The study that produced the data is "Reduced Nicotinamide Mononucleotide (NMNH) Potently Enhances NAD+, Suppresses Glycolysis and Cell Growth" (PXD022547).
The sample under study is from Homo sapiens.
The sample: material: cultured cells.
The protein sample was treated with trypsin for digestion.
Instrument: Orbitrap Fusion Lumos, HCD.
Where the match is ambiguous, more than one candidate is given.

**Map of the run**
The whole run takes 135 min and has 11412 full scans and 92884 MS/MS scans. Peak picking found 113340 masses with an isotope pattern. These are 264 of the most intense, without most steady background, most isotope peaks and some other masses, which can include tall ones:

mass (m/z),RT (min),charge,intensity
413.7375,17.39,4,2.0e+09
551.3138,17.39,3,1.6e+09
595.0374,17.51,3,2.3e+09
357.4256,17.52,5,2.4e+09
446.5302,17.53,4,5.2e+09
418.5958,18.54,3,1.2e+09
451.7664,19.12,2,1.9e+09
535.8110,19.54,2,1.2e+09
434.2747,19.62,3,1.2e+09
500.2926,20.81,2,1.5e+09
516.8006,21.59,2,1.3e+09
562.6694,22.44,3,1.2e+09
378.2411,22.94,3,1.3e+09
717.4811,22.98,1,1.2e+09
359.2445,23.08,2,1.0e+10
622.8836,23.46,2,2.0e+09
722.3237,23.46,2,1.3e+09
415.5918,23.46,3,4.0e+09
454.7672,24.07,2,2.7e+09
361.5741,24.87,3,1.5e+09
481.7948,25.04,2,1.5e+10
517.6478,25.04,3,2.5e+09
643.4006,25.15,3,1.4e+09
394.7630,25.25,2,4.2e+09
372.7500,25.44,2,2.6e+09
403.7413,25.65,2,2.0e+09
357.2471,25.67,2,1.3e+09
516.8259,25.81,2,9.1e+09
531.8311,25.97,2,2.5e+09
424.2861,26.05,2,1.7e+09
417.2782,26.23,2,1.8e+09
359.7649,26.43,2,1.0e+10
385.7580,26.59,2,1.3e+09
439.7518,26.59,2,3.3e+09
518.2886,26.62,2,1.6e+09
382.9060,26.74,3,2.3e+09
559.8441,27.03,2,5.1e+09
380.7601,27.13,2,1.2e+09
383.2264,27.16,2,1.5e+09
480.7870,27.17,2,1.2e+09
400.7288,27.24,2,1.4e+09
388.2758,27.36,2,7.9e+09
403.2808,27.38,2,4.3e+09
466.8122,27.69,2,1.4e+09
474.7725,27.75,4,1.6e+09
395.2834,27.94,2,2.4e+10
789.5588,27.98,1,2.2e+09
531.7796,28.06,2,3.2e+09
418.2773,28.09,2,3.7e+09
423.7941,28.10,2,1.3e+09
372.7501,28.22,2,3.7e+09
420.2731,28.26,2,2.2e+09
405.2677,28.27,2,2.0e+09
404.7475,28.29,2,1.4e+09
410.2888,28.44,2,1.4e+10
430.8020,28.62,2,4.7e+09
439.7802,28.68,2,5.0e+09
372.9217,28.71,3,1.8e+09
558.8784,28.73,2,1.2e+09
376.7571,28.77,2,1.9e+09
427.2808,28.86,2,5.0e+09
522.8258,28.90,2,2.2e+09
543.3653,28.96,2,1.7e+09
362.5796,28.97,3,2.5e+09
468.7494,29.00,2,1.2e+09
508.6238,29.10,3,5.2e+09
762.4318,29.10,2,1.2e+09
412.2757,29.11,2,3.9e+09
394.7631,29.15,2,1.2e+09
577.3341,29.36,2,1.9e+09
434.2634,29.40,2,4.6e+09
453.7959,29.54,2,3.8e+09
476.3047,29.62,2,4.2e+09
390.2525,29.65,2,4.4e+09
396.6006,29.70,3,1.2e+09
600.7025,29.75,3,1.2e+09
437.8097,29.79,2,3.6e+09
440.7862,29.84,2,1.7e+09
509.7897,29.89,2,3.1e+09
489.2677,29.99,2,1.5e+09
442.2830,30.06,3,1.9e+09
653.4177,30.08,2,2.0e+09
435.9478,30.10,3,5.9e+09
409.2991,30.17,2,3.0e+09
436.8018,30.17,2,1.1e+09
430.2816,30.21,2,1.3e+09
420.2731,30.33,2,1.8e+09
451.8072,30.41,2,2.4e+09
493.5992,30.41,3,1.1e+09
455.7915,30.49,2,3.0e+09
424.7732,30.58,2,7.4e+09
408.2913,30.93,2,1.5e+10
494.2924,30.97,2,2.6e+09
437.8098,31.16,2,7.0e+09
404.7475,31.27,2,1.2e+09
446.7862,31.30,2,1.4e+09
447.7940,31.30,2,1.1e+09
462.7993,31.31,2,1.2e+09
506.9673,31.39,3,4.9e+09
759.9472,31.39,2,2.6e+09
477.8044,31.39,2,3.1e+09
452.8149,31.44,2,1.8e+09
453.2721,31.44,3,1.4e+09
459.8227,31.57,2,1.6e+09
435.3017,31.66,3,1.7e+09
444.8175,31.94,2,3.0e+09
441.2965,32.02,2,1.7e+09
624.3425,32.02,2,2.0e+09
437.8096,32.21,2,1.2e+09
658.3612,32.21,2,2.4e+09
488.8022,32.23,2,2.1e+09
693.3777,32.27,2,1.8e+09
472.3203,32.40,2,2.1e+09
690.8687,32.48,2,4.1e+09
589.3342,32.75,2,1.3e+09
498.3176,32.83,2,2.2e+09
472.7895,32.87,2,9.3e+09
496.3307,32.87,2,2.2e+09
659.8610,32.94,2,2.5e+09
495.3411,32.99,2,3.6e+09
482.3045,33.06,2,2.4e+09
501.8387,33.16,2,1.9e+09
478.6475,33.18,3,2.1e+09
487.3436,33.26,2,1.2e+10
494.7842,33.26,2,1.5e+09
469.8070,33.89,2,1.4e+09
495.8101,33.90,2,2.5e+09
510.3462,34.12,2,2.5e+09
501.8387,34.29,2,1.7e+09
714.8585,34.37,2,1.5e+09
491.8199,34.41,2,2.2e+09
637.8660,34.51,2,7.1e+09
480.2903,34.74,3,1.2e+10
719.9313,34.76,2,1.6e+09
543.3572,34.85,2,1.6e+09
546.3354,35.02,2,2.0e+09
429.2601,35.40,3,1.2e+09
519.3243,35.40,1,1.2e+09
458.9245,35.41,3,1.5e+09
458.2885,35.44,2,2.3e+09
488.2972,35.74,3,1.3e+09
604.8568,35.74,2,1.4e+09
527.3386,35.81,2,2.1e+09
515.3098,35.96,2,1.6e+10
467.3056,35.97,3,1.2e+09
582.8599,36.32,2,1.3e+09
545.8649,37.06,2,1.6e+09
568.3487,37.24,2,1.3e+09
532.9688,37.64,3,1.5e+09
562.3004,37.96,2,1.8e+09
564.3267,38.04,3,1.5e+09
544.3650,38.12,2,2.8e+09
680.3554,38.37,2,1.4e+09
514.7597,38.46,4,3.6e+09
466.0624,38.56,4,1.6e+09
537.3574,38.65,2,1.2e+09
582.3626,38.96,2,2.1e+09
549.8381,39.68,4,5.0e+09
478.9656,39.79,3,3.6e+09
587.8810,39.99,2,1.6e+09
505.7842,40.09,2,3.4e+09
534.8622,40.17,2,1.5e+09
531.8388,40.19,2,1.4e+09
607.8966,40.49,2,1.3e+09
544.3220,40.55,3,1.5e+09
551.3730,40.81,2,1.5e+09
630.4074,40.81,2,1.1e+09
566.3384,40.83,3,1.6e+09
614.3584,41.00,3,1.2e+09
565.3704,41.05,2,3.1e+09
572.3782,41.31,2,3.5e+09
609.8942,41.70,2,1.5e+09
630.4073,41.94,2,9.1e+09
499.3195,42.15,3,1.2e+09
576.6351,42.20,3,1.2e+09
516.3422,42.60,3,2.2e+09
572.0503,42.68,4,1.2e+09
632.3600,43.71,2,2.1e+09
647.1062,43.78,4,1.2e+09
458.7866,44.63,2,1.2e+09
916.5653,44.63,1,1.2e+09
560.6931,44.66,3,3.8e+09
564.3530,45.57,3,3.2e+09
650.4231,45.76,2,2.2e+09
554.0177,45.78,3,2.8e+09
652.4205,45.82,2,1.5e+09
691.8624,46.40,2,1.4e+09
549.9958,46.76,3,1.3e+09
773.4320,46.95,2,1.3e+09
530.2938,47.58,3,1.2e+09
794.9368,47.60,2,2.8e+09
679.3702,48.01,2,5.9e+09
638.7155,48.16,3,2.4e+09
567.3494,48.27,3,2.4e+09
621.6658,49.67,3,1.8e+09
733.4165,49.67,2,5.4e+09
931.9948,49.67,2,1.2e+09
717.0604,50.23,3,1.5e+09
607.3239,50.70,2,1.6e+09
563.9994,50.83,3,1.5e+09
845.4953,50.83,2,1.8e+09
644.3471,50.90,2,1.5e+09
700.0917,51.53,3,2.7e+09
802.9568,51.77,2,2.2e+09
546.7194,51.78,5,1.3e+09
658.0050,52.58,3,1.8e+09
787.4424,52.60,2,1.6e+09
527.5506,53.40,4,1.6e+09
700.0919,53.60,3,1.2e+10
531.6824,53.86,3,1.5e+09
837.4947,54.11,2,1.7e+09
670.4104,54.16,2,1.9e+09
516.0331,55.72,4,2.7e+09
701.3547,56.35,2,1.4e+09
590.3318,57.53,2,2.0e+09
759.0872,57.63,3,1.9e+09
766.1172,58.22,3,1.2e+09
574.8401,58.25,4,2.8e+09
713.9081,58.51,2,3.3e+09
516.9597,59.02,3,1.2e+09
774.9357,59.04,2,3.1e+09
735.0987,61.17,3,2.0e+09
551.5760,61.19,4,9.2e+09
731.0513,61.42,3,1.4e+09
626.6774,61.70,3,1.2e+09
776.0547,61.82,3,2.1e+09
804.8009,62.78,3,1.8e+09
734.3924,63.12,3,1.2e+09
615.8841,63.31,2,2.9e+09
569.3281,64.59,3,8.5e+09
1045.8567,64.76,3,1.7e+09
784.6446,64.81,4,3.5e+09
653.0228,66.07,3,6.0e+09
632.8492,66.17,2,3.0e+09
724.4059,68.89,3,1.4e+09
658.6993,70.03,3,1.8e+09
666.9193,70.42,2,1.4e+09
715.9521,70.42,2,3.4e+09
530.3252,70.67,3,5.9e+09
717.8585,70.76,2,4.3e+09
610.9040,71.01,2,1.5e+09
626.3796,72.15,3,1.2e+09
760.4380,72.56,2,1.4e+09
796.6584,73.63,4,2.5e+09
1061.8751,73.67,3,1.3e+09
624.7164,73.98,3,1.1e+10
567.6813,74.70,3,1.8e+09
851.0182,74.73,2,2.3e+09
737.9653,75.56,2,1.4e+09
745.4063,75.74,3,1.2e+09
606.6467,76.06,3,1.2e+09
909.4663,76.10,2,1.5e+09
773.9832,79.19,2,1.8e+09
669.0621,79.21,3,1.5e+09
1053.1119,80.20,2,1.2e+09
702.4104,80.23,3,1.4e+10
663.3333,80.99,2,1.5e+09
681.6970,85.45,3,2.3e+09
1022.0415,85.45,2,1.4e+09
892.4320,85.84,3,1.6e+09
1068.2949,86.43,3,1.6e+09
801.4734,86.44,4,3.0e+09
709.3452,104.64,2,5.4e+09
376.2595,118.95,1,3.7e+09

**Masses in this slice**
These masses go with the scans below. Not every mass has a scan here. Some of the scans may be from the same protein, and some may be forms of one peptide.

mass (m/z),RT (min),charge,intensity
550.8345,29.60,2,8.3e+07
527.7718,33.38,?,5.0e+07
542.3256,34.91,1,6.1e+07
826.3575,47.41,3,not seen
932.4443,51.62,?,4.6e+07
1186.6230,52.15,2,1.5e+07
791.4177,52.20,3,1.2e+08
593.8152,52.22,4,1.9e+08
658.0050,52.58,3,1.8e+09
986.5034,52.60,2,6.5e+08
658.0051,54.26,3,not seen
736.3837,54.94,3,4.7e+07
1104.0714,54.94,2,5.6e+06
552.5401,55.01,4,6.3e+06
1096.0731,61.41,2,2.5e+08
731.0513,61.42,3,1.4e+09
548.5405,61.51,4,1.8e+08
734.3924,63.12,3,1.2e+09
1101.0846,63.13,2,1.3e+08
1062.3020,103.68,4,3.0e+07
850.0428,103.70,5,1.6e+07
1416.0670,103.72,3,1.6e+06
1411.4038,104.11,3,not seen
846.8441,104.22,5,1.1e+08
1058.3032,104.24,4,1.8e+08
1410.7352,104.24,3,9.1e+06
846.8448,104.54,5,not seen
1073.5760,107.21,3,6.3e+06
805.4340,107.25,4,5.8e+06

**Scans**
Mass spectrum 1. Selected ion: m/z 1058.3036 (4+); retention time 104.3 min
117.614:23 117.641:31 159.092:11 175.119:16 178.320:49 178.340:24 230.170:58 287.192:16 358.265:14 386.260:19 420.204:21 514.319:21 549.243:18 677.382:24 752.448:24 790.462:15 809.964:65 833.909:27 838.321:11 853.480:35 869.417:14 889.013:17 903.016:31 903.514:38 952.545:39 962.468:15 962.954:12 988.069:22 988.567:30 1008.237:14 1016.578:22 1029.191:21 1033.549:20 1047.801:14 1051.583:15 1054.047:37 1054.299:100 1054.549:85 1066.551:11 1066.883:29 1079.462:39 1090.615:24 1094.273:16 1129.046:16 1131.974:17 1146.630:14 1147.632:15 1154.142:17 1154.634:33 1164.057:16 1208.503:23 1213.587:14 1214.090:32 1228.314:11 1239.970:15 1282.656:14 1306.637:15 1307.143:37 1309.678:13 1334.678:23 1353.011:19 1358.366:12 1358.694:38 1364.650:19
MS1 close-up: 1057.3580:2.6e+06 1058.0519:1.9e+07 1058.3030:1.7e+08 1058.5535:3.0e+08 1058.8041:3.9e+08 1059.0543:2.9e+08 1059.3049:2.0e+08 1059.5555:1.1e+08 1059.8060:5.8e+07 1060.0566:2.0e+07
Call: [TMT6plex]-GVQYLNEIK[TMT6plex]DSVVAGFQWATK[TMT6plex]EGALC[Carbamidomethyl]EENMR [0.99]
Source protein: Elongation factor 2 (EEF2, P13639)
Annotation:
1054.299,precursor-NH3++++ M+1
1054.549,precursor-NH3++++ M+2
809.964,b10++
230.170,tag ion
952.545,b13++
1079.462,y9+
903.514,b12++ M+1
1054.047,precursor-NH3++++
1307.143,y21++ M+1
853.480,b11++
1154.634,b17++ M+1
1214.090,y19++ M+1
903.016,b12++
988.567,b14++ M+1
1066.883,y24+++ M+1
833.909,y12++
677.382,b4+
752.448,b9++
1208.503,y10+
1016.578,b15++
988.069,b14++
514.319,b3+
420.204,y3+
1033.549,b7+
386.260,b2+
549.243,y4+
1154.142,b17++
1164.057,y18++
287.192,b1+
175.119,y1+
790.462,b5+
1306.637,y21++
962.468,y14++
1147.632,b8+ M+1
869.417,y13++
1213.587,y19++
358.265,a2+
1146.630,b8+
1008.237,b21+++
159.092,immonium W
838.321,y6+
1066.551,y24+++

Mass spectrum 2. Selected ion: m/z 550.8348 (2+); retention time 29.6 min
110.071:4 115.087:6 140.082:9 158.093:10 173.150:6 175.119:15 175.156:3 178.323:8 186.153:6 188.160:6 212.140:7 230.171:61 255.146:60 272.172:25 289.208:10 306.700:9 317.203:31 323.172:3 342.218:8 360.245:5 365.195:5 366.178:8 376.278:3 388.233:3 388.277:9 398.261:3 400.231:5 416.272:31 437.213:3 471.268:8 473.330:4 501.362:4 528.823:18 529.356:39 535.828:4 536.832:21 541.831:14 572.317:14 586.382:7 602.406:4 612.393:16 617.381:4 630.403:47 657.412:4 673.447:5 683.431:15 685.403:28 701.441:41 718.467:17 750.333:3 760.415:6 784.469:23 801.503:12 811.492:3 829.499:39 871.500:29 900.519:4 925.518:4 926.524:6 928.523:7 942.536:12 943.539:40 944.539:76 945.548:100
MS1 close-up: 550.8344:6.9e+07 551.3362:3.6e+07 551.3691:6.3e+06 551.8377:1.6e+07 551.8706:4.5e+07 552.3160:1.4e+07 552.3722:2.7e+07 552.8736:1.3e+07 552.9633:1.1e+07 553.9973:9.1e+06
Call: [TMT6plex]-SVLTAQPR [0.99]
Source protein: Elongation factor 2 (EEF2, P13639)
Annotation:
230.171,tag ion
255.146,y2-NH3+
630.403,b4+
701.441,b5+
829.499,b6+
529.356,b3+
416.272,b2+
317.203,b1+
685.403,y6+
272.172,y2+
784.469,y7+
612.393,b4-H2O+
175.119,y1+
683.431,b5-H2O+
541.831,precursor-H2O++
572.317,y5+
801.503,a6+
158.093,y1-NH3+
289.208,a1+
388.277,a2+
471.268,y4+
400.231,y3+
673.447,a5+
501.362,a3+
602.406,a4+
811.492,b6-H2O+
398.261,b2-H2O+

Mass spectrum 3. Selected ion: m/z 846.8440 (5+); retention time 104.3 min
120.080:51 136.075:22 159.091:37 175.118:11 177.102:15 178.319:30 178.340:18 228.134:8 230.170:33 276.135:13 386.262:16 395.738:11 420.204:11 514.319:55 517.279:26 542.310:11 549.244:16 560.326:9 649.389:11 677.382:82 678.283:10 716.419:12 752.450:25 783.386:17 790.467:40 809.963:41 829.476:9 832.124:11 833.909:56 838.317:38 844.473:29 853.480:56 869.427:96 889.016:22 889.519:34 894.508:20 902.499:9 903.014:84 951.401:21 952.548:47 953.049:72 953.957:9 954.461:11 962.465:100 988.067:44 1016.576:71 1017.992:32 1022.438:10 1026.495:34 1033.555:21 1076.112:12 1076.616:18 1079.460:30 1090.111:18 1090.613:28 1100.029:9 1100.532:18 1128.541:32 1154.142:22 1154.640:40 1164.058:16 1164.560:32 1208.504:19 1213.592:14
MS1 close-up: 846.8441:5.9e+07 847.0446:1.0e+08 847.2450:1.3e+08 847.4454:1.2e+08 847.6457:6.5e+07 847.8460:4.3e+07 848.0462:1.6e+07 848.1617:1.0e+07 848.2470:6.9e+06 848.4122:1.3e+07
The same neutral mass as scan 1, in a different charge state and at about the same time. Shared peaks include that scan's y6+, y9+, y10+, y12++, y13++, y14++, y18++ and y19++.
Call: [TMT6plex]-GVQYLNEIK[TMT6plex]DSVVAGFQWATK[TMT6plex]EGALC[Carbamidomethyl]EENMR [0.99]
Source protein: Elongation factor 2 (EEF2, P13639)
Annotation:
962.465,y14++
869.427,y13++
903.014,b12++
677.382,b4+
953.049,b13++ M+1
1016.576,b15++
853.480,b11++
833.909,y12++
514.319,b3+
120.080,immonium F
952.548,b13++
988.067,b14++
809.963,b10++
790.467,b5+
1154.640,b17++ M+1
838.317,y6+
159.091,immonium W
1026.495,y15++
230.170,tag ion
1164.560,y18++ M+1
1128.541,y17++
1079.460,y9+
844.473,b11-H2O++
1090.613,b16++ M+1
752.450,b9++
1154.142,b17++
136.075,immonium Y
951.401,y7+
1033.555,b7+
894.508,b12-NH3++
1208.504,y10+
1090.111,b16++
1100.532,y16++ M+1
783.386,y11++
386.262,b2+
1164.058,y18++
549.244,y4+
1213.592,y19++
276.135,int FQ
175.118,y1+
954.461,y14-NH3++ M+1
420.204,y3+
542.310,int K[TMT6plex]DS-H2O
649.389,a4+
1022.438,y8+
678.283,y5+
1100.029,y16++
953.957,y14-NH3++
560.326,int K[TMT6plex]DS
228.134,int VQ

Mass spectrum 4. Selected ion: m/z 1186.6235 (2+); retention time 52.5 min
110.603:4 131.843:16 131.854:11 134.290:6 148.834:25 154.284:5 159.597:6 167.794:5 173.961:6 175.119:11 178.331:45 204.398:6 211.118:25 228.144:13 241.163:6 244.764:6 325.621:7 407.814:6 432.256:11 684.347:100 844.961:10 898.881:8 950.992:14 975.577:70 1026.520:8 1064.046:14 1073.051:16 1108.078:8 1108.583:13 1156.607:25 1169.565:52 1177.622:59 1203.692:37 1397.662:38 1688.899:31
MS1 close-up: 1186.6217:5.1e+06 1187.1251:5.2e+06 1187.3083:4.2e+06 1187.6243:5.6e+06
Call: ARPFPDGLAEDIDK[TMT6plex]GEVSAR [0.90]
Source protein: Elongation factor 2 (EEF2, P13639)
Annotation:
684.347,b6+
975.577,y7+
1177.622,precursor-H2O++
1169.565,b11+
1397.662,b13+
1203.692,y9+
1688.899,y14+
211.118,b2-NH3+
1073.051,y18++
1064.046,b18++
950.992,y16++
228.144,b2+
175.119,y1+
432.256,y4+
844.961,y14++

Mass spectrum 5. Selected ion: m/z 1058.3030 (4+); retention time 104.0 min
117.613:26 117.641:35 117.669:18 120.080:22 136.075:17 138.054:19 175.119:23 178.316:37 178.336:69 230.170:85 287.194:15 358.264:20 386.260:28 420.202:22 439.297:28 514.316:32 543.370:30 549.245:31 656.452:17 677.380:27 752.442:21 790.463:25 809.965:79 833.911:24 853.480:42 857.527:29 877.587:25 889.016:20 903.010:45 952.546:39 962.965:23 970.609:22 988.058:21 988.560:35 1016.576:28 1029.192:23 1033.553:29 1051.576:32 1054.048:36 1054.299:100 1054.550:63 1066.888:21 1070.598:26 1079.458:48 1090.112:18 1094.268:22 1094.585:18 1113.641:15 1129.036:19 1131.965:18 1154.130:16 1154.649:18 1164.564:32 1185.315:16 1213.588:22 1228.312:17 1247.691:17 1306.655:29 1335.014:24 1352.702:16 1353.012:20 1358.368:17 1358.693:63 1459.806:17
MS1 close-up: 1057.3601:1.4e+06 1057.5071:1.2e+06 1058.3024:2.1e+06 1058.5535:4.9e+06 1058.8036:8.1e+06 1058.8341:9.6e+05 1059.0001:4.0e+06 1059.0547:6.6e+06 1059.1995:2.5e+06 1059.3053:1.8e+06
Same neutral mass as scan 3, in a different charge state and at about the same time. The peaks in common include scan 3's b16++, b17++, y1+, y3+, y4+, y9+, y12++ and y19++.
Call: [TMT6plex]-GVQYLNEIK[TMT6plex]DSVVAGFQWATK[TMT6plex]EGALC[Carbamidomethyl]EENMR [0.99]
Source protein: Elongation factor 2 (EEF2, P13639)
Annotation:
1054.299,precursor-NH3++++ M+1
230.170,tag ion
809.965,b10++
1054.550,precursor-NH3++++ M+2
1079.458,y9+
903.010,b12++
853.480,b11++
952.546,b13++
1054.048,precursor-NH3++++
988.560,b14++ M+1
514.316,b3+
549.245,y4+
1033.553,b7+
1306.655,y21++
386.260,b2+
1016.576,b15++
677.380,b4+
790.463,b5+
833.911,y12++
175.119,y1+
120.080,immonium F
420.202,y3+
1213.588,y19++
988.058,b14++
752.442,b9++
358.264,a2+
1090.112,b16++
136.075,immonium Y
1154.130,b17++
1352.702,b30+++
287.194,b1+

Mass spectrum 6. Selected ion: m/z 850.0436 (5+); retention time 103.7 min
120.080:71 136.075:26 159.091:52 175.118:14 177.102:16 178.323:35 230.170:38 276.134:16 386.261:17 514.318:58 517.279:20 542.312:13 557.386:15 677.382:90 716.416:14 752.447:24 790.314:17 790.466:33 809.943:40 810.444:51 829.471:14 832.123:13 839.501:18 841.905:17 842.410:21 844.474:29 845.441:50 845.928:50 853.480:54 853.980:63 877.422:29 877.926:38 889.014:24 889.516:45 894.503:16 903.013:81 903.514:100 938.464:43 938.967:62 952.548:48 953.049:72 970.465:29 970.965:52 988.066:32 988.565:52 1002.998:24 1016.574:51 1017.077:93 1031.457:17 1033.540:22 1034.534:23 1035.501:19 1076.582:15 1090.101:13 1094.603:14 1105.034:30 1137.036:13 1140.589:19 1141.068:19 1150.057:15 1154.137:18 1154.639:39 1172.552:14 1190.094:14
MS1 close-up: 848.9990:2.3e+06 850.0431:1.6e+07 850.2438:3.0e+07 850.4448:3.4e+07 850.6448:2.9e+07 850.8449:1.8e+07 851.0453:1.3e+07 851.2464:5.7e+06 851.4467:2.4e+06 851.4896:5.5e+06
Against scan 1, this peptide measures about 16.00 Da heavier. Recurring here: that scan's b9++, b11++, b12++, b13++, b14++, b15++, b17++ and y1+. Moved by the same mass, divided by the ion's charge: that scan's y12++ to 841.905, y13++ to 877.422, y14++ to 970.465.
Call: [TMT6plex]-GVQYLNEIK[TMT6plex]DSVVAGFQWATK[TMT6plex]EGALC[Carbamidomethyl]EENM[Oxidation]R [0.99]
Source protein: Elongation factor 2 (EEF2, P13639)
Annotation:
903.514,b12++ M+1
1017.077,b15++ M+1
677.382,b4+
903.013,b12++
953.049,b13++ M+1
120.080,immonium F
853.980,b11++ M+1
938.967,y14-CH4SO++ M+1
514.318,b3+
853.480,b11++
988.565,b14++ M+1
970.965,y14++ M+1
159.091,immonium W
1016.574,b15++
952.548,b13++
938.464,y14-CH4SO++
1154.639,b17++ M+1
877.926,y13++ M+1
230.170,tag ion
790.466,b5+
988.066,b14++
877.422,y13++
844.474,b11-H2O++
970.465,y14++
136.075,immonium Y
752.447,b9++
842.410,y12++ M+1
1154.137,b17++
841.905,y12++
1031.457,y9-CH4SO+
790.314,y6-CH4SO+
386.261,b2+
276.134,int AGF
894.503,b12-NH3++
175.118,y1+
1090.101,b16++

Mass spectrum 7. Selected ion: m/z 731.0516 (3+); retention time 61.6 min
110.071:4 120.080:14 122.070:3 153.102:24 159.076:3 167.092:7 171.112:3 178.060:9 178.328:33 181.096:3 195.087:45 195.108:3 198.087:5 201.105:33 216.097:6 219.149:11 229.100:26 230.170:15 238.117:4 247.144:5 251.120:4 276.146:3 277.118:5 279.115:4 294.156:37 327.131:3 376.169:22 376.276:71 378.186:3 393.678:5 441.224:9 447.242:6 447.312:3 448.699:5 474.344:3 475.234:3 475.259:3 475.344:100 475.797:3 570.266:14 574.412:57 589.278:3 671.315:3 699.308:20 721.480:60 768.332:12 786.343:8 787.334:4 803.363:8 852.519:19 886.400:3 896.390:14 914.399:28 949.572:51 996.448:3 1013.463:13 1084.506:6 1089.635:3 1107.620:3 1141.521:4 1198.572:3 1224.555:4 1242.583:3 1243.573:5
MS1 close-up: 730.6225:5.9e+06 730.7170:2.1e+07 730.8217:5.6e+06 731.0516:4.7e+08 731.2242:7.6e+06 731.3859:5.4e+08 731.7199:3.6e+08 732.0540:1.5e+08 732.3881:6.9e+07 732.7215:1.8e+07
Call: GHVFEESQVAGTPMFVVK[TMT6plex] [0.99]
Source protein: Elongation factor 2 (EEF2, P13639)
Annotation:
475.344,y2+
376.276,y1+
721.480,y4+
574.412,y3+
949.572,y6+
195.087,b2+
294.156,b3+
201.105,int PM-CO
914.399,b8+
229.100,int PM
376.169,int PMF
699.308,b6+
852.519,y5+
230.170,tag ion
570.266,b5+
896.390,b8-H2O+
120.080,immonium F
1013.463,b9+
768.332,b7-H2O+
219.149,int VF-CO
441.224,b4+
786.343,b7+
167.092,a2+
1084.506,b10+
216.097,int SQ
247.144,int VF
198.087,int SQ-H2O
448.699,b8-H2O++
277.118,int FE
393.678,b7++
1141.521,b11+
110.071,immonium H
251.120,int MF-CO
279.115,int MF
1224.555,b12-H2O+
1089.635,y8-H2O+
886.400,a8+
171.112,int VA
378.186,int MFV
1242.583,b12+
475.234,int PMFV
671.315,a6+
276.146,b3-H2O+
996.448,b9-NH3+
159.076,int GT

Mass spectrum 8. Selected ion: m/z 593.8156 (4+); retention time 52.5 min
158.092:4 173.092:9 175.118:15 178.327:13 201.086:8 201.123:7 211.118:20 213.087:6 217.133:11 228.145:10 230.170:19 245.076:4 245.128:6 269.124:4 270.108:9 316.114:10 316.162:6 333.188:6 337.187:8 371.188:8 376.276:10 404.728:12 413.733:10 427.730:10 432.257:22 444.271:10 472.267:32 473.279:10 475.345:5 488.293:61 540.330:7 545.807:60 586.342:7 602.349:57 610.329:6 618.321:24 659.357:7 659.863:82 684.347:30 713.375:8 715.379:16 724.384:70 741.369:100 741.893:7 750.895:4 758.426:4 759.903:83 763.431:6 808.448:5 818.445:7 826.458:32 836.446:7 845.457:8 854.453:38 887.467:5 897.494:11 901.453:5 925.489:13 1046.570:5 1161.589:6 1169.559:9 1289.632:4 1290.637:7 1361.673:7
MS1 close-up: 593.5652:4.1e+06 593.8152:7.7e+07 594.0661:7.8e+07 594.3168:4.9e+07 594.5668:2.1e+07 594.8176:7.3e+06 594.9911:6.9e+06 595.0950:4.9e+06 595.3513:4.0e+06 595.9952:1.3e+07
Same neutral mass as scan 4, in a different charge state and at about the same time. Recurring here: scan 4's b2+, b6+, b11+, y1+ and y4+.
Call: ARPFPDGLAEDIDK[TMT6plex]GEVSAR [0.99]
Source protein: Elongation factor 2 (EEF2, P13639)
Annotation:
741.369,b7+
759.903,y12++
659.863,y10++
724.384,y11++
488.293,y7++
545.807,y8++
602.349,y9++
854.453,b8+
472.267,b4+
826.458,a8+
684.347,b6+
618.321,y6+
432.257,y4+
211.118,b2-NH3+
230.170,tag ion
715.379,y11-H2O++
175.118,y1+
925.489,b9+
897.494,a9+
217.133,int PF-CO
316.114,int AED
427.730,b8++
444.271,a4+
228.145,b2+
1169.559,b11+
173.092,int AE-CO
270.108,int PDG
371.188,b7++
201.086,int AE
713.375,a7+
659.357,int DK[TMT6plex]GE
836.446,b8-H2O+
213.087,int PD
333.188,y3+
245.128,int PF
316.162,y3-NH3+
158.092,y1-NH3+
750.895,y12-H2O++
245.076,int ED

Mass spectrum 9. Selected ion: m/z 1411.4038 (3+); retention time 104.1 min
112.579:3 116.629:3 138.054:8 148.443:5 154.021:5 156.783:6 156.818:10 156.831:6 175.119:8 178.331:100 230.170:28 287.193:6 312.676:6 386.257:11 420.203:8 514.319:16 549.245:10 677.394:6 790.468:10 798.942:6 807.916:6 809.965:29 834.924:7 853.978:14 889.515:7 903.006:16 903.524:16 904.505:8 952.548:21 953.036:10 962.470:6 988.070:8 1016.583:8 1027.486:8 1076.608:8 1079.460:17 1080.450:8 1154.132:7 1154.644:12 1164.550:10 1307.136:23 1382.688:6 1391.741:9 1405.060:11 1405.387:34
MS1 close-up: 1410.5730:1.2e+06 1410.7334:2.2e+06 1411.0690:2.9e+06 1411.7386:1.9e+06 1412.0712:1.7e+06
Call: [TMT6plex]-GVQYLNEIK[TMT6plex]DSVVAGFQWATK[TMT6plex]EGALC[Carbamidomethyl]EENMR isolated at M+2 [0.90]; else [TMT6plex]-GVQYLNEIK[TMT6plex]DSVVAGFQ[Deamidated]WATK[TMT6plex]EGALC[Carbamidomethyl]EENMR isolated at M+1 [0.05]
Source protein: Elongation factor 2 (EEF2, P13639)
Annotation for the leading candidate:
1405.387,precursor-NH3+++ M+1
809.965,b10++
230.170,tag ion
952.548,b13++
1079.460,y9+
903.006,b12++
514.319,b3+
1154.644,b17++ M+1
386.257,b2+
1405.060,precursor-NH3+++
790.468,b5+
549.245,y4+
904.505,b6+
988.070,b14++
420.203,y3+
1016.583,b15++
175.119,y1+
1154.132,b17++
962.470,y14++
287.193,b1+

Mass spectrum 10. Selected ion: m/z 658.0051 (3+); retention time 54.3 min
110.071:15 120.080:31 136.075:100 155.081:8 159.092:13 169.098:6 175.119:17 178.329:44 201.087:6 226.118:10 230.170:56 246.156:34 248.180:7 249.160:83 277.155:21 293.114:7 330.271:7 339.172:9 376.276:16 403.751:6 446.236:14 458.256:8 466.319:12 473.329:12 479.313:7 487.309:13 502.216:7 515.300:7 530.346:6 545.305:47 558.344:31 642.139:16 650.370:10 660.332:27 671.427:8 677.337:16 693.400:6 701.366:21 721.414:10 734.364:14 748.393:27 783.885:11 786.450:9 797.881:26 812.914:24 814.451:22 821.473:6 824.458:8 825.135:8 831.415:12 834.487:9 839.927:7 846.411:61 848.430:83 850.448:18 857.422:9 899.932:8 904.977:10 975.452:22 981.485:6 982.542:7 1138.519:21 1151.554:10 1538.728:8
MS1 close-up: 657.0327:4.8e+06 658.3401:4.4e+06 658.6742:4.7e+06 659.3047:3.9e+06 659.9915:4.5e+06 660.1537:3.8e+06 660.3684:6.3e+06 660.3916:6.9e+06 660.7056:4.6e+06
Call: YLAEK[TMT6plex]YEWDVAEAR [0.99]
Source protein: Elongation factor 2 (EEF2, P13639)
Annotation:
136.075,immonium Y
848.430,y12++
249.160,a2+
846.411,y7+
230.170,tag ion
545.305,y5+
246.156,y2+
558.344,int AEK[TMT6plex]
748.393,y10++
660.332,y6+
812.914,y11++
975.452,y8+
277.155,b2+
1138.519,y9+
175.119,y1+
446.236,y4+
159.092,immonium W
487.309,int EK[TMT6plex]
904.977,y13++
650.370,int EK[TMT6plex]Y
721.414,int AEK[TMT6plex]Y
834.487,b5+
671.427,int LAEK[TMT6plex]
839.927,y12-NH3++
293.114,int YE
201.087,int AE

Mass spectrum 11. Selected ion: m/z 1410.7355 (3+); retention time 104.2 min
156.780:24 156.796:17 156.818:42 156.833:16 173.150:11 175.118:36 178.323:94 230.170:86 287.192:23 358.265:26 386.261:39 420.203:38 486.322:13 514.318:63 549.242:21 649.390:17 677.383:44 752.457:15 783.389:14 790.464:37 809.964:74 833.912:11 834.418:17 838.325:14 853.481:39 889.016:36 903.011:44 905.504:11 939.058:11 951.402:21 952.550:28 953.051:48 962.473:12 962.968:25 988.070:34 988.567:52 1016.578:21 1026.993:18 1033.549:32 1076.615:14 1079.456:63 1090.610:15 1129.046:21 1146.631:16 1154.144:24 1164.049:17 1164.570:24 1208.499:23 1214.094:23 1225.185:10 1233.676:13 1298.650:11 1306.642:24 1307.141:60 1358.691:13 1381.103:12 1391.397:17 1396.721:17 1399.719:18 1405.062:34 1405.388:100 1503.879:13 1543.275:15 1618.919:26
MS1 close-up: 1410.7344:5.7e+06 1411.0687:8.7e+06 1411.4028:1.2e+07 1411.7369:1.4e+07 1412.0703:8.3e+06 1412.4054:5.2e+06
Same neutral mass as scan 1, at another charge and at about the same time. Shared peaks include scan 1's y4+, y6+, y9+, y10+, y12++, y14++, y18++ and y21++.
Call: [TMT6plex]-GVQYLNEIK[TMT6plex]DSVVAGFQWATK[TMT6plex]EGALC[Carbamidomethyl]EENMR [0.99]
Source protein: Elongation factor 2 (EEF2, P13639)
Annotation:
1405.388,precursor-NH3+++ M+1
230.170,tag ion
809.964,b10++
514.318,b3+
1079.456,y9+
1307.141,y21++ M+1
988.567,b14++ M+1
953.051,b13++ M+1
677.383,b4+
903.011,b12++
853.481,b11++
386.261,b2+
420.203,y3+
790.464,b5+
175.118,y1+
1405.062,precursor-NH3+++
988.070,b14++
1033.549,b7+
952.550,b13++
358.265,a2+
1618.919,b10+
962.968,y14++ M+1
1154.144,b17++
1306.642,y21++
1208.499,y10+
287.192,b1+
549.242,y4+
951.402,y7+
1016.578,b15++
1164.049,y18++
834.418,y12++ M+1
649.390,a4+
1146.631,b8+
752.457,b9++
783.389,y11++
838.325,y6+
486.322,a3+
1503.879,b9+
962.473,y14++
833.912,y12++

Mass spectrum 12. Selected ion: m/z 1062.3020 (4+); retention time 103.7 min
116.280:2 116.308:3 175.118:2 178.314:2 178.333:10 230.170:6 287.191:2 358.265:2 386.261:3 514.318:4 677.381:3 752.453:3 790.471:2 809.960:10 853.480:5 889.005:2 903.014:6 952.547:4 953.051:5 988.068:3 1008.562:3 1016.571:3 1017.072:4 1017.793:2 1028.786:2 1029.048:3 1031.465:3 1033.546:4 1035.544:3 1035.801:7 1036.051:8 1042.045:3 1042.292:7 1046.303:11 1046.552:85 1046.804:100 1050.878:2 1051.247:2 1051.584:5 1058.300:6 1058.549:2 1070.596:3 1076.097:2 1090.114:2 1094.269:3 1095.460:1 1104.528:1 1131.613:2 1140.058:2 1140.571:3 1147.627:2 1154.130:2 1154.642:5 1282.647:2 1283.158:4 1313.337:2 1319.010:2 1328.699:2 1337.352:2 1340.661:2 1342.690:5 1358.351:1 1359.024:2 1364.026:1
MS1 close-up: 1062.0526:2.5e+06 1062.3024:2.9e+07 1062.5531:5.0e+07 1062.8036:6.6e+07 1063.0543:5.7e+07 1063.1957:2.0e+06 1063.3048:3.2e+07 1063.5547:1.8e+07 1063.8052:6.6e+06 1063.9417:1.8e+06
The same neutral mass as scan 6, in a different charge state and at about the same time. Shared peaks include that scan's b11++, b12++, b13++, b14++, b15++, b16++, b17++ and y1+.
Call: [TMT6plex]-GVQYLNEIK[TMT6plex]DSVVAGFQWATK[TMT6plex]EGALC[Carbamidomethyl]EENM[Oxidation]R [0.99]
Source protein: Elongation factor 2 (EEF2, P13639)
Annotation:
1046.303,precursor-CH4SO++++
809.960,b10++
230.170,tag ion
903.014,b12++
953.051,b13++ M+1
1051.584,b22+++ M+1
853.480,b11++
1033.546,b7+
952.547,b13++
514.318,b3+
1017.072,b15++ M+1
988.068,b14++
752.453,b9++
386.261,b2+
677.381,b4+
1016.571,b15++
1051.247,b22+++
790.471,b5+
1090.114,b16++
175.118,y1+
1154.130,b17++
1131.613,b25+++
287.191,b1+
358.265,a2+
1095.460,y9+

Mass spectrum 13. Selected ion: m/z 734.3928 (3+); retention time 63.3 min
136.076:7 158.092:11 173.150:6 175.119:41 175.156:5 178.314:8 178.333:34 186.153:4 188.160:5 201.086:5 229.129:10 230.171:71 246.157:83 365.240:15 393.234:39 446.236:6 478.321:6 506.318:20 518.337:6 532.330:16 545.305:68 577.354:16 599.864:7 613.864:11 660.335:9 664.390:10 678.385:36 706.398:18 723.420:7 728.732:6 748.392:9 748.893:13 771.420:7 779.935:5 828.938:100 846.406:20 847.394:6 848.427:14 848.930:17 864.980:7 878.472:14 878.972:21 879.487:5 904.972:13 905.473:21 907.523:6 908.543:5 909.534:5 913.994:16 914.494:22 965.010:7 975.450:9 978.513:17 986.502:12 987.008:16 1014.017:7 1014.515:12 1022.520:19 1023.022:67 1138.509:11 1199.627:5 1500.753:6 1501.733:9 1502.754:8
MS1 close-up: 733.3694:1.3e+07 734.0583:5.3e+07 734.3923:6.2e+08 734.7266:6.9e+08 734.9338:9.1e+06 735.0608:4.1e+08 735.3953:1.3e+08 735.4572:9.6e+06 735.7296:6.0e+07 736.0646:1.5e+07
Compared with scan 10, this peptide measures about 229.16 Da heavier. Recurring here: that scan's y5+, y6+, y7+, y8+, y9+, y10++, y12++ and y13++. Shifted by that mass: that scan's b2+ to 506.318.
Call: [TMT6plex]-YLAEK[TMT6plex]YEWDVAEAR [0.99]
Source protein: Elongation factor 2 (EEF2, P13639)
Annotation:
828.938,b9++
246.157,y2+
230.171,tag ion
545.305,y5+
175.119,y1+
393.234,b1+
678.385,b7++
914.494,b11++ M+1
878.972,b10++ M+1
905.473,b11-NH3++
846.406,y7+
506.318,b2+
706.398,b4+
848.930,y12++ M+1
978.513,b12++
577.354,b3+
532.330,b5++
913.994,b11++
365.240,a1+
848.427,y12++
878.472,b10++
748.893,y10++ M+1
904.972,y13++
1138.509,y9+
613.864,b6++
158.092,y1-NH3+
229.129,y2-NH3+
660.335,y6+
748.392,y10++
975.450,y8+
771.420,b8++
136.076,immonium Y
478.321,a2+
446.236,y4+
201.086,int AE

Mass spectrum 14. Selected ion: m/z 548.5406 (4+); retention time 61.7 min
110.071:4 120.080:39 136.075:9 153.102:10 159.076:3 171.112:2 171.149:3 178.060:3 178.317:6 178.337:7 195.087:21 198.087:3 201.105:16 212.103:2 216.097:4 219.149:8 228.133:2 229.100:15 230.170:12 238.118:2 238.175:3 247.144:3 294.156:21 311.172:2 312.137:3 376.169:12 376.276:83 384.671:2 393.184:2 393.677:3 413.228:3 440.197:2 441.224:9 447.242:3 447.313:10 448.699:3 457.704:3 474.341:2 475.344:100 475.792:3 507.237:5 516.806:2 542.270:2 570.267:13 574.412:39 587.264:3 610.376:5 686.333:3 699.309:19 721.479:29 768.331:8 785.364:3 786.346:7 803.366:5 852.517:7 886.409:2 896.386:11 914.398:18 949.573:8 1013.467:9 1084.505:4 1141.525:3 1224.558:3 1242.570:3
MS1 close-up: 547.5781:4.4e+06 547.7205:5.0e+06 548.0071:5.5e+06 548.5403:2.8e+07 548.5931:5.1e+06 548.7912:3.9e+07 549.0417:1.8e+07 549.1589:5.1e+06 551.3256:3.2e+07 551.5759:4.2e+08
Same neutral mass as scan 7, at another charge and at about the same time. The peaks in common include that scan's b11+, b12+, y1+, y2+, y3+, y4+, y5+ and y6+.
Call: GHVFEESQVAGTPMFVVK[TMT6plex] [0.99]
Source protein: Elongation factor 2 (EEF2, P13639)
Annotation:
475.344,y2+
376.276,y1+
120.080,immonium F
574.412,y3+
721.479,y4+
294.156,b3+
195.087,b2+
699.309,b6+
914.398,b8+
201.105,int PM-CO
229.100,int PM
570.267,b5+
376.169,int PMF
230.170,tag ion
896.386,b8-H2O+
441.224,b4+
1013.467,b9+
768.331,b7-H2O+
949.573,y6+
219.149,int VF-CO
786.346,b7+
852.517,y5+
507.237,b9++
216.097,int SQ
1084.505,b10+
110.071,immonium H
1242.570,b12+
448.699,b8-H2O++
247.144,int VF
457.704,b8++
238.175,y2++
1141.525,b11+
393.677,b7++
1224.558,b12-H2O+
198.087,int SQ-H2O
159.076,int GT
413.228,a4+
516.806,y7-H2O++
542.270,a5+
384.671,b7-H2O++
171.112,int VA
228.133,int QV
886.409,a8+

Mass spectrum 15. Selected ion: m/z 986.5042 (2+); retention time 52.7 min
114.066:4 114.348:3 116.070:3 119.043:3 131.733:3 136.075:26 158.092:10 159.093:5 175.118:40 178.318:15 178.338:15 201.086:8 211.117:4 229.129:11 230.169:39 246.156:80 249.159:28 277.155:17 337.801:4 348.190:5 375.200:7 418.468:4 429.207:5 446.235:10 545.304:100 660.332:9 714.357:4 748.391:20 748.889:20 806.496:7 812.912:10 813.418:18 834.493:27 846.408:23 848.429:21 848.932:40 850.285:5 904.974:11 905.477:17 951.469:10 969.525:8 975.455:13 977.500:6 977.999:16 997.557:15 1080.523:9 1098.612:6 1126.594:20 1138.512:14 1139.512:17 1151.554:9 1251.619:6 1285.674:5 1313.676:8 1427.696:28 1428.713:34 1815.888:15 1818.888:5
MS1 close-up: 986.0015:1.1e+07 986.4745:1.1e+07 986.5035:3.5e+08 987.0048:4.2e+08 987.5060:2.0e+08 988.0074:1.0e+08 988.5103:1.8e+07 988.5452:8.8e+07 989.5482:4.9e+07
The same neutral mass as scan 10, in a different charge state, but 2 min earlier. Recurring here: that scan's y6+, y7+, y8+, y9+, y10++, y11++, y12++ and y13++.
Call: YLAEK[TMT6plex]YEWDVAEAR [0.99]
Source protein: Elongation factor 2 (EEF2, P13639)
Annotation:
545.304,y5+
246.156,y2+
175.118,y1+
848.932,y12++ M+1
230.169,tag ion
249.159,a2+
1427.696,b9+
834.493,b5+
136.075,immonium Y
846.408,y7+
848.429,y12++
748.889,y10++ M+1
1126.594,b7+
748.391,y10++
813.418,y11++ M+1
1139.512,y9+ M+1
905.477,y13++ M+1
277.155,b2+
977.999,precursor-NH3++
997.557,b6+
1138.512,y9+
975.455,y8+
904.974,y13++
229.129,y2-NH3+
446.235,y4+
158.092,y1-NH3+
812.912,y11++
660.332,y6+
201.086,int AE
375.200,y3+
806.496,a5+
977.500,precursor-H2O++
159.093,immonium W
429.207,y4-NH3+
348.190,b3+
714.357,b9++

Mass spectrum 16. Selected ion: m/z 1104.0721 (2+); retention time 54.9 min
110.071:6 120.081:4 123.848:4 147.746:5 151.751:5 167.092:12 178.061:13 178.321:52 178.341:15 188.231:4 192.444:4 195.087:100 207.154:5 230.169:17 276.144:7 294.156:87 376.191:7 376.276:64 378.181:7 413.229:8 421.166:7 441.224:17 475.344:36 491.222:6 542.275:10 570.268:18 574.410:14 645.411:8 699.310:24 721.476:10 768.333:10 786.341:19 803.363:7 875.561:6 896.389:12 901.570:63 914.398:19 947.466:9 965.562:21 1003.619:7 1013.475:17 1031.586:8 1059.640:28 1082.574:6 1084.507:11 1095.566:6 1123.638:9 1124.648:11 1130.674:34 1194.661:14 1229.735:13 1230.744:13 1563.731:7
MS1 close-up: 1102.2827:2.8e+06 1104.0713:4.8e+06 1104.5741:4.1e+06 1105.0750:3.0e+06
Compared with scan 14, this peptide measures about 16.00 Da heavier. Shared peaks include scan 14's b7+, b8+, b9+, b10+, y1+, y2+, y3+ and y4+. Shifted by that mass: that scan's y6+ to 965.562.
Call: GHVFEESQVAGTPM[Oxidation]FVVK[TMT6plex] [0.95]
Source protein: Elongation factor 2 (EEF2, P13639)
Annotation:
195.087,b2+
294.156,b3+
376.276,y1+
901.570,y6-CH4SO+
475.344,y2+
1130.674,y9-CH4SO+
1059.640,y8-CH4SO+
699.310,b6+
965.562,y6+
786.341,b7+
914.398,b8+
570.268,b5+
1013.475,b9+
230.169,tag ion
441.224,b4+
1194.661,y9+
574.410,y3+
167.092,a2+
896.389,b8-H2O+
1084.507,b10+
1124.648,y8+ M+1
721.476,y4+
768.333,b7-H2O+
542.275,a5+
1123.638,y8+
413.229,a4+
276.144,b3-H2O+
1095.566,precursor-NH3++
110.071,immonium H
120.081,immonium F

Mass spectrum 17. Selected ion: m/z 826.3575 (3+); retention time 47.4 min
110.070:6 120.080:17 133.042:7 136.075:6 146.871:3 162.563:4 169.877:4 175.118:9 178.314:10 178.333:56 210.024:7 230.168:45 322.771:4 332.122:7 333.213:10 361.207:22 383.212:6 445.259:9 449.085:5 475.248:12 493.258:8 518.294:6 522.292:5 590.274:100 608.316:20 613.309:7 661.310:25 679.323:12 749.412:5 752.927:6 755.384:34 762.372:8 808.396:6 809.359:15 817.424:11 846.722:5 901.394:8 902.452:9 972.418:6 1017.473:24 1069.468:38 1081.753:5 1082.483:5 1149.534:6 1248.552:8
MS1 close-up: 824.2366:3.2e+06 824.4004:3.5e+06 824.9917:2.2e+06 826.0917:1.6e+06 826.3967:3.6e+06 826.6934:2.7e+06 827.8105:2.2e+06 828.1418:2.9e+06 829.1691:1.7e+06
Call: [TMT6plex]-SQYFFDC[Carbamidomethyl]AC[Carbamidomethyl]PAC[Carbamidomethyl]QTEAHR [0.99]
Source protein: Protein-lysine N-methyltransferase SMYD4 (SMYD4, Q8IYR2)
Annotation:
230.168,tag ion
1069.468,y9+
755.384,b4+
1017.473,b6+
608.316,b3+
120.080,immonium F
175.118,y1+
902.452,b5+
445.259,b2+
901.394,y7+
1248.552,b8+
133.042,immonium C(cam)
613.309,y5+
383.212,y3+
136.075,immonium Y
972.418,y8+
110.070,immonium H

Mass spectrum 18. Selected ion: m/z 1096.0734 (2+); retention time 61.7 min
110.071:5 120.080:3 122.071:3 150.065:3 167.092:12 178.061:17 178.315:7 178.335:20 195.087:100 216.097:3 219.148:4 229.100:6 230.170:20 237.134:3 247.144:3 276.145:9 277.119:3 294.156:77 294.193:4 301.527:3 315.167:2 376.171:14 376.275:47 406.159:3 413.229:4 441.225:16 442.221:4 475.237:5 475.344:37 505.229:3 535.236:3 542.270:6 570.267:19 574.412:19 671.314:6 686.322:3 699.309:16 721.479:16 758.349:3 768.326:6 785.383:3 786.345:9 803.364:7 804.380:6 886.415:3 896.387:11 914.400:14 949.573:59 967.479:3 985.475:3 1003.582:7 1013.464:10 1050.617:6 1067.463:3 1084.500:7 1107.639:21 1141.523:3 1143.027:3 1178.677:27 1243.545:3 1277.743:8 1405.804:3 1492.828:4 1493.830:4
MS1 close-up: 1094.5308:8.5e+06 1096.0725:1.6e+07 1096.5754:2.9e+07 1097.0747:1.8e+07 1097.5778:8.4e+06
Same neutral mass as scan 7, at another charge and at about the same time. Recurring here: scan 7's b9+, b10+, b11+, y1+, y2+, y3+, y4+ and y6+.
Call: GHVFEESQVAGTPMFVVK[TMT6plex] [0.99]
Source protein: Elongation factor 2 (EEF2, P13639)
Annotation:
195.087,b2+
294.156,b3+
949.573,y6+
376.275,y1+
475.344,y2+
1178.677,y9+
1107.639,y8+
230.170,tag ion
570.267,b5+
574.412,y3+
441.225,b4+
699.309,b6+
721.479,y4+
914.400,b8+
376.171,int PMF
167.092,a2+
896.387,b8-H2O+
1013.464,b9+
786.345,b7+
276.145,b3-H2O+
1277.743,y10+
1084.500,b10+
542.270,a5+
229.100,int PM
671.314,a6+
768.326,b7-H2O+
1050.617,y7+
110.071,immonium H
475.237,int PMFV
413.229,a4+
1493.830,y12+ M+1
1492.828,y12+
219.148,int VF-CO
277.119,int FE
1405.804,y11+
758.349,a7+
406.159,int FEE
985.475,a9+
120.080,immonium F
247.144,int VF
1141.523,b11+
237.134,int HV
505.229,int VFEE
216.097,int SQ
315.167,int SQV

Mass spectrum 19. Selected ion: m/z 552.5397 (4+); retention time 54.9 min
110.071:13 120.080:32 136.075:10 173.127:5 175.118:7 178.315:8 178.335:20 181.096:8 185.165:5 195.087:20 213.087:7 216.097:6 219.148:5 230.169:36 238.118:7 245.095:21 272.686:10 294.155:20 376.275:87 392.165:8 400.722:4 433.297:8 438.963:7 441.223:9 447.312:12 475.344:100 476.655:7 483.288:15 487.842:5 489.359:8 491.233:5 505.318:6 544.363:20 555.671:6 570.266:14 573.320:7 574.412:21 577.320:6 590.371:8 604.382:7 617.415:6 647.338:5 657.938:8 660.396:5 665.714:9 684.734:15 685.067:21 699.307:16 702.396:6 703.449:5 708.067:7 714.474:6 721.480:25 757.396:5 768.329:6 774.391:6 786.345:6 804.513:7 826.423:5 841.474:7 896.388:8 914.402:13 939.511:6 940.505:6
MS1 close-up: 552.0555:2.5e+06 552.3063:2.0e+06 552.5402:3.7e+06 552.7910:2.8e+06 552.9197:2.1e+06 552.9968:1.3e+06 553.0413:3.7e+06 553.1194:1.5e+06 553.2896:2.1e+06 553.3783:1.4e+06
The same neutral mass as scan 16, at another charge and at about the same time. Shared peaks include scan 16's b5+, b6+, b7+, b8+, y1+, y2+, y3+ and y4+.
Call: GHVFEESQVAGTPM[Oxidation]FVVK[TMT6plex] [0.95]
Source protein: Elongation factor 2 (EEF2, P13639)
Annotation:
475.344,y2+
376.275,y1+
230.169,tag ion
120.080,immonium F
721.480,y4+
245.095,int PM[Oxidation]
574.412,y3+
294.155,b3+
195.087,b2+
699.307,b6+
483.288,y6++
570.266,b5+
110.071,immonium H
914.402,b8+
441.223,b4+
896.388,b8-H2O+
392.165,int PM[Oxidation]F
804.513,y5-CH4SO+
216.097,int SQ
768.329,b7-H2O+
786.345,b7+
702.396,y11-H2O++
491.233,int PM[Oxidation]FV

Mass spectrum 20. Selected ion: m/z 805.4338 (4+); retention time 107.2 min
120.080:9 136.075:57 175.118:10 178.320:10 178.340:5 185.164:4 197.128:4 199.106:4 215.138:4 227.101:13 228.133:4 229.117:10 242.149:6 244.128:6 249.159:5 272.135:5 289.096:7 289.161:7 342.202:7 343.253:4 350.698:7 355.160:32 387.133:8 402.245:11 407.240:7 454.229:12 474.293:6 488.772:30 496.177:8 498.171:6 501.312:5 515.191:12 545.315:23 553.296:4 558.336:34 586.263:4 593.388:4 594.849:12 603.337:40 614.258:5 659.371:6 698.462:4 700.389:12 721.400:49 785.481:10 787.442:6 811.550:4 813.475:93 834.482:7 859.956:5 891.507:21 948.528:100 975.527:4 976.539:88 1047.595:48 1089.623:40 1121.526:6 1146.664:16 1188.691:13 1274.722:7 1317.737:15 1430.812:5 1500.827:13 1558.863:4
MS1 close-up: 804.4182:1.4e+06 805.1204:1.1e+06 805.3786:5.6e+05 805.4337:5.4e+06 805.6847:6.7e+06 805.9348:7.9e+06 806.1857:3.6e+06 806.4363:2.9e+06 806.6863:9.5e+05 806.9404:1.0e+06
Call: [TMT6plex]-LMEPIYLVEIQC[Carbamidomethyl]PEQVVGGIYGVLNR [0.99]
Source protein: Elongation factor 2 (EEF2, P13639)
Annotation:
948.528,y9+
813.475,b5+
976.539,b6+
136.075,immonium Y
721.400,y6+
1047.595,y10+
603.337,b3+
1089.623,b7+
558.336,y5+
355.160,int PEQ
891.507,y8+
1146.664,y11+
1317.737,b9+
1188.691,b8+
1500.827,y14+
227.101,int EP
515.191,int QC[Carbamidomethyl]PE
454.229,int PEQV
700.389,b4+
402.245,y3+
229.117,int VE
785.481,a5+
175.118,y1+
387.133,int C[Carbamidomethyl]PE
1274.722,y12+
342.202,int LVE
834.482,y7+
289.161,y2+
289.096,int QC[Carbamidomethyl]
474.293,b2+
242.149,int IQ
501.312,y4+
272.135,y2-NH3+
1430.812,b10+
199.106,int EP-CO
343.253,b1+
228.133,int QV
553.296,int PEQVV
1558.863,b11+

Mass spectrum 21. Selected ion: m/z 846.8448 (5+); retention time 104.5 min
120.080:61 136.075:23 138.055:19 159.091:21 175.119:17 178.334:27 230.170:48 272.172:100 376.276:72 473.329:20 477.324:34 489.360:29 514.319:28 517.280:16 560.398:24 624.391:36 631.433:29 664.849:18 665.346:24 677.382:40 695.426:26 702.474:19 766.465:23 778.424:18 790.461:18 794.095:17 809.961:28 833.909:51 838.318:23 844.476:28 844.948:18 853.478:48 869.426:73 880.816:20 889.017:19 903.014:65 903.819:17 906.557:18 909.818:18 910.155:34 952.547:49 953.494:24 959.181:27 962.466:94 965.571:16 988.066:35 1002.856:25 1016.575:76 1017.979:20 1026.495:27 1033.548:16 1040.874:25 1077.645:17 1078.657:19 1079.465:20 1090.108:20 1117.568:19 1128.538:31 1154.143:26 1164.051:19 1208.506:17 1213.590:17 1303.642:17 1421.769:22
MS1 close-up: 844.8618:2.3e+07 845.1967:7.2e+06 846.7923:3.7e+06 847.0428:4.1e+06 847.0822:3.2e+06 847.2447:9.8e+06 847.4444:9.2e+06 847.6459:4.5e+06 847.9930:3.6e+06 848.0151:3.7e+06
The same neutral mass as scan 1, in a different charge state and at about the same time. The peaks in common include that scan's y6+, y9+, y10+, y12++, y13++, y14++, y18++ and y19++.
Call: [TMT6plex]-GVQYLNEIK[TMT6plex]DSVVAGFQWATK[TMT6plex]EGALC[Carbamidomethyl]EENMR [0.99]
Source protein: Elongation factor 2 (EEF2, P13639)
Annotation:
962.466,y14++
1016.575,b15++
869.426,y13++
903.014,b12++
120.080,immonium F
833.909,y12++
952.547,b13++
230.170,tag ion
853.478,b11++
677.382,b4+
988.066,b14++
1128.538,y17++
514.319,b3+
809.961,b10++
844.476,b11-H2O++
1026.495,y15++
1154.143,b17++
838.318,y6+
136.075,immonium Y
159.091,immonium W
1090.108,b16++
1017.979,y15-NH3++
1079.465,y9+
1164.051,y18++
790.461,b5+
1208.506,y10+
175.119,y1+
1213.590,y19++
1033.548,b7+

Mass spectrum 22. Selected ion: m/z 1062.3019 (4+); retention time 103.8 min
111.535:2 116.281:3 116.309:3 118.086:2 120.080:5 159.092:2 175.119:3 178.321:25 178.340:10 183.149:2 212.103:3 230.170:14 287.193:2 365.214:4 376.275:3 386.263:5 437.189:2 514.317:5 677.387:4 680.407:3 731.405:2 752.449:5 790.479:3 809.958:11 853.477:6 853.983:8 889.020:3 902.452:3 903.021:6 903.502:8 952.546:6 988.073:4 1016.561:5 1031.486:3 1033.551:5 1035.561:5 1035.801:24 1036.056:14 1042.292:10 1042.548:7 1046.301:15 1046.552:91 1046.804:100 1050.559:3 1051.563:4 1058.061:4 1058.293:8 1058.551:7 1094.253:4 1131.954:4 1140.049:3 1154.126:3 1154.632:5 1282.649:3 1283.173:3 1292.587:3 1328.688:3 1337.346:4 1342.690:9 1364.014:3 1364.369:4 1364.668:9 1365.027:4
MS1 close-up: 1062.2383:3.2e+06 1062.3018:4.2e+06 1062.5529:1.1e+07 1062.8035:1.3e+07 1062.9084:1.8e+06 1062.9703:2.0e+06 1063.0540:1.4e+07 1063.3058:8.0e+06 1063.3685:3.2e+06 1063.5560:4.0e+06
The same precursor as scan 12 and at about the same time. The peaks in common include that scan's b10++, b11++, b12++, b13++, b14++, b15++, b17++ and y1+.
Call: [TMT6plex]-GVQYLNEIK[TMT6plex]DSVVAGFQWATK[TMT6plex]EGALC[Carbamidomethyl]EENM[Oxidation]R [0.98]
Source protein: Elongation factor 2 (EEF2, P13639)
Annotation:
1046.301,precursor-CH4SO++++
230.170,tag ion
809.958,b10++
853.983,b11++ M+1
952.546,b13++
903.021,b12++
853.477,b11++
1154.632,b17++ M+1
1033.551,b7+
120.080,immonium F
386.263,b2+
1016.561,b15++
514.317,b3+
752.449,b9++
988.073,b14++
677.387,b4+
1058.061,precursor-NH3++++
1154.126,b17++
175.119,y1+
790.479,b5+
159.092,immonium W
287.193,b1+

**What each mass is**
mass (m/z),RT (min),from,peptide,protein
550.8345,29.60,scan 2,[TMT6plex]-SVLTAQPR,EEF2
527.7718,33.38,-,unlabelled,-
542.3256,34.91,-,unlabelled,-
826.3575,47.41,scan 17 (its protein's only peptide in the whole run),[TMT6plex]-SQYFFDC[Carbamidomethyl]AC[Carbamidomethyl]PAC[Carbamidomethyl]QTEAHR,SMYD4 (rests on one peptide)
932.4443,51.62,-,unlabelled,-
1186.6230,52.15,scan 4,ARPFPDGLAEDIDK[TMT6plex]GEVSAR,EEF2
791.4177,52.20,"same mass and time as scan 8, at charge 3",ARPFPDGLAEDIDK[TMT6plex]GEVSAR,EEF2
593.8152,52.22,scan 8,ARPFPDGLAEDIDK[TMT6plex]GEVSAR,EEF2
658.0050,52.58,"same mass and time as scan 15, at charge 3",YLAEK[TMT6plex]YEWDVAEAR,EEF2
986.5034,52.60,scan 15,YLAEK[TMT6plex]YEWDVAEAR,EEF2
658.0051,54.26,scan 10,YLAEK[TMT6plex]YEWDVAEAR,EEF2
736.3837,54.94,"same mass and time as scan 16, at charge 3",GHVFEESQVAGTPM[Oxidation]FVVK[TMT6plex],EEF2
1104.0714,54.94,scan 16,GHVFEESQVAGTPM[Oxidation]FVVK[TMT6plex],EEF2
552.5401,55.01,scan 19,GHVFEESQVAGTPM[Oxidation]FVVK[TMT6plex],EEF2
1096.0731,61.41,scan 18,GHVFEESQVAGTPMFVVK[TMT6plex],EEF2
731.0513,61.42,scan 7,GHVFEESQVAGTPMFVVK[TMT6plex],EEF2
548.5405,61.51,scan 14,GHVFEESQVAGTPMFVVK[TMT6plex],EEF2
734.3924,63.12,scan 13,[TMT6plex]-YLAEK[TMT6plex]YEWDVAEAR,EEF2
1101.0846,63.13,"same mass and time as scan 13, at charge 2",[TMT6plex]-YLAEK[TMT6plex]YEWDVAEAR,EEF2
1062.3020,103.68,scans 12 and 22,[TMT6plex]-GVQYLNEIK[TMT6plex]DSVVAGFQWATK[TMT6plex]EGALC[Carbamidomethyl]EENM[Oxidation]R,EEF2
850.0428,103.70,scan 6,[TMT6plex]-GVQYLNEIK[TMT6plex]DSVVAGFQWATK[TMT6plex]EGALC[Carbamidomethyl]EENM[Oxidation]R,EEF2
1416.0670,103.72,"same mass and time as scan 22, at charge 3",[TMT6plex]-GVQYLNEIK[TMT6plex]DSVVAGFQWATK[TMT6plex]EGALC[Carbamidomethyl]EENM[Oxidation]R,EEF2
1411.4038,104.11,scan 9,[TMT6plex]-GVQYLNEIK[TMT6plex]DSVVAGFQWATK[TMT6plex]EGALC[Carbamidomethyl]EENMR isolated at M+2,EEF2
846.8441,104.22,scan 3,[TMT6plex]-GVQYLNEIK[TMT6plex]DSVVAGFQWATK[TMT6plex]EGALC[Carbamidomethyl]EENMR,EEF2
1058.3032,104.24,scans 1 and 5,[TMT6plex]-GVQYLNEIK[TMT6plex]DSVVAGFQWATK[TMT6plex]EGALC[Carbamidomethyl]EENMR,EEF2
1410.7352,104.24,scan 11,[TMT6plex]-GVQYLNEIK[TMT6plex]DSVVAGFQWATK[TMT6plex]EGALC[Carbamidomethyl]EENMR,EEF2
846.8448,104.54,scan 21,[TMT6plex]-GVQYLNEIK[TMT6plex]DSVVAGFQWATK[TMT6plex]EGALC[Carbamidomethyl]EENMR,EEF2
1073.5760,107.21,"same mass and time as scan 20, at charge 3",[TMT6plex]-LMEPIYLVEIQC[Carbamidomethyl]PEQVVGGIYGVLNR,EEF2
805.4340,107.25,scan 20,[TMT6plex]-LMEPIYLVEIQC[Carbamidomethyl]PEQVVGGIYGVLNR,EEF2

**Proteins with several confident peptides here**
- Scans 1, 2, 3, 4, 5, 6, 7, 8, 9, 10, 11, 12, 13, 14, 15, 16, 18, 19, 20, 21 and 22: 6 peptides of Elongation factor 2 (EEF2, P13639). These scans cover residues 606-625, 634-647, 668-698, 732-765 and 768-785 of its 858 residues.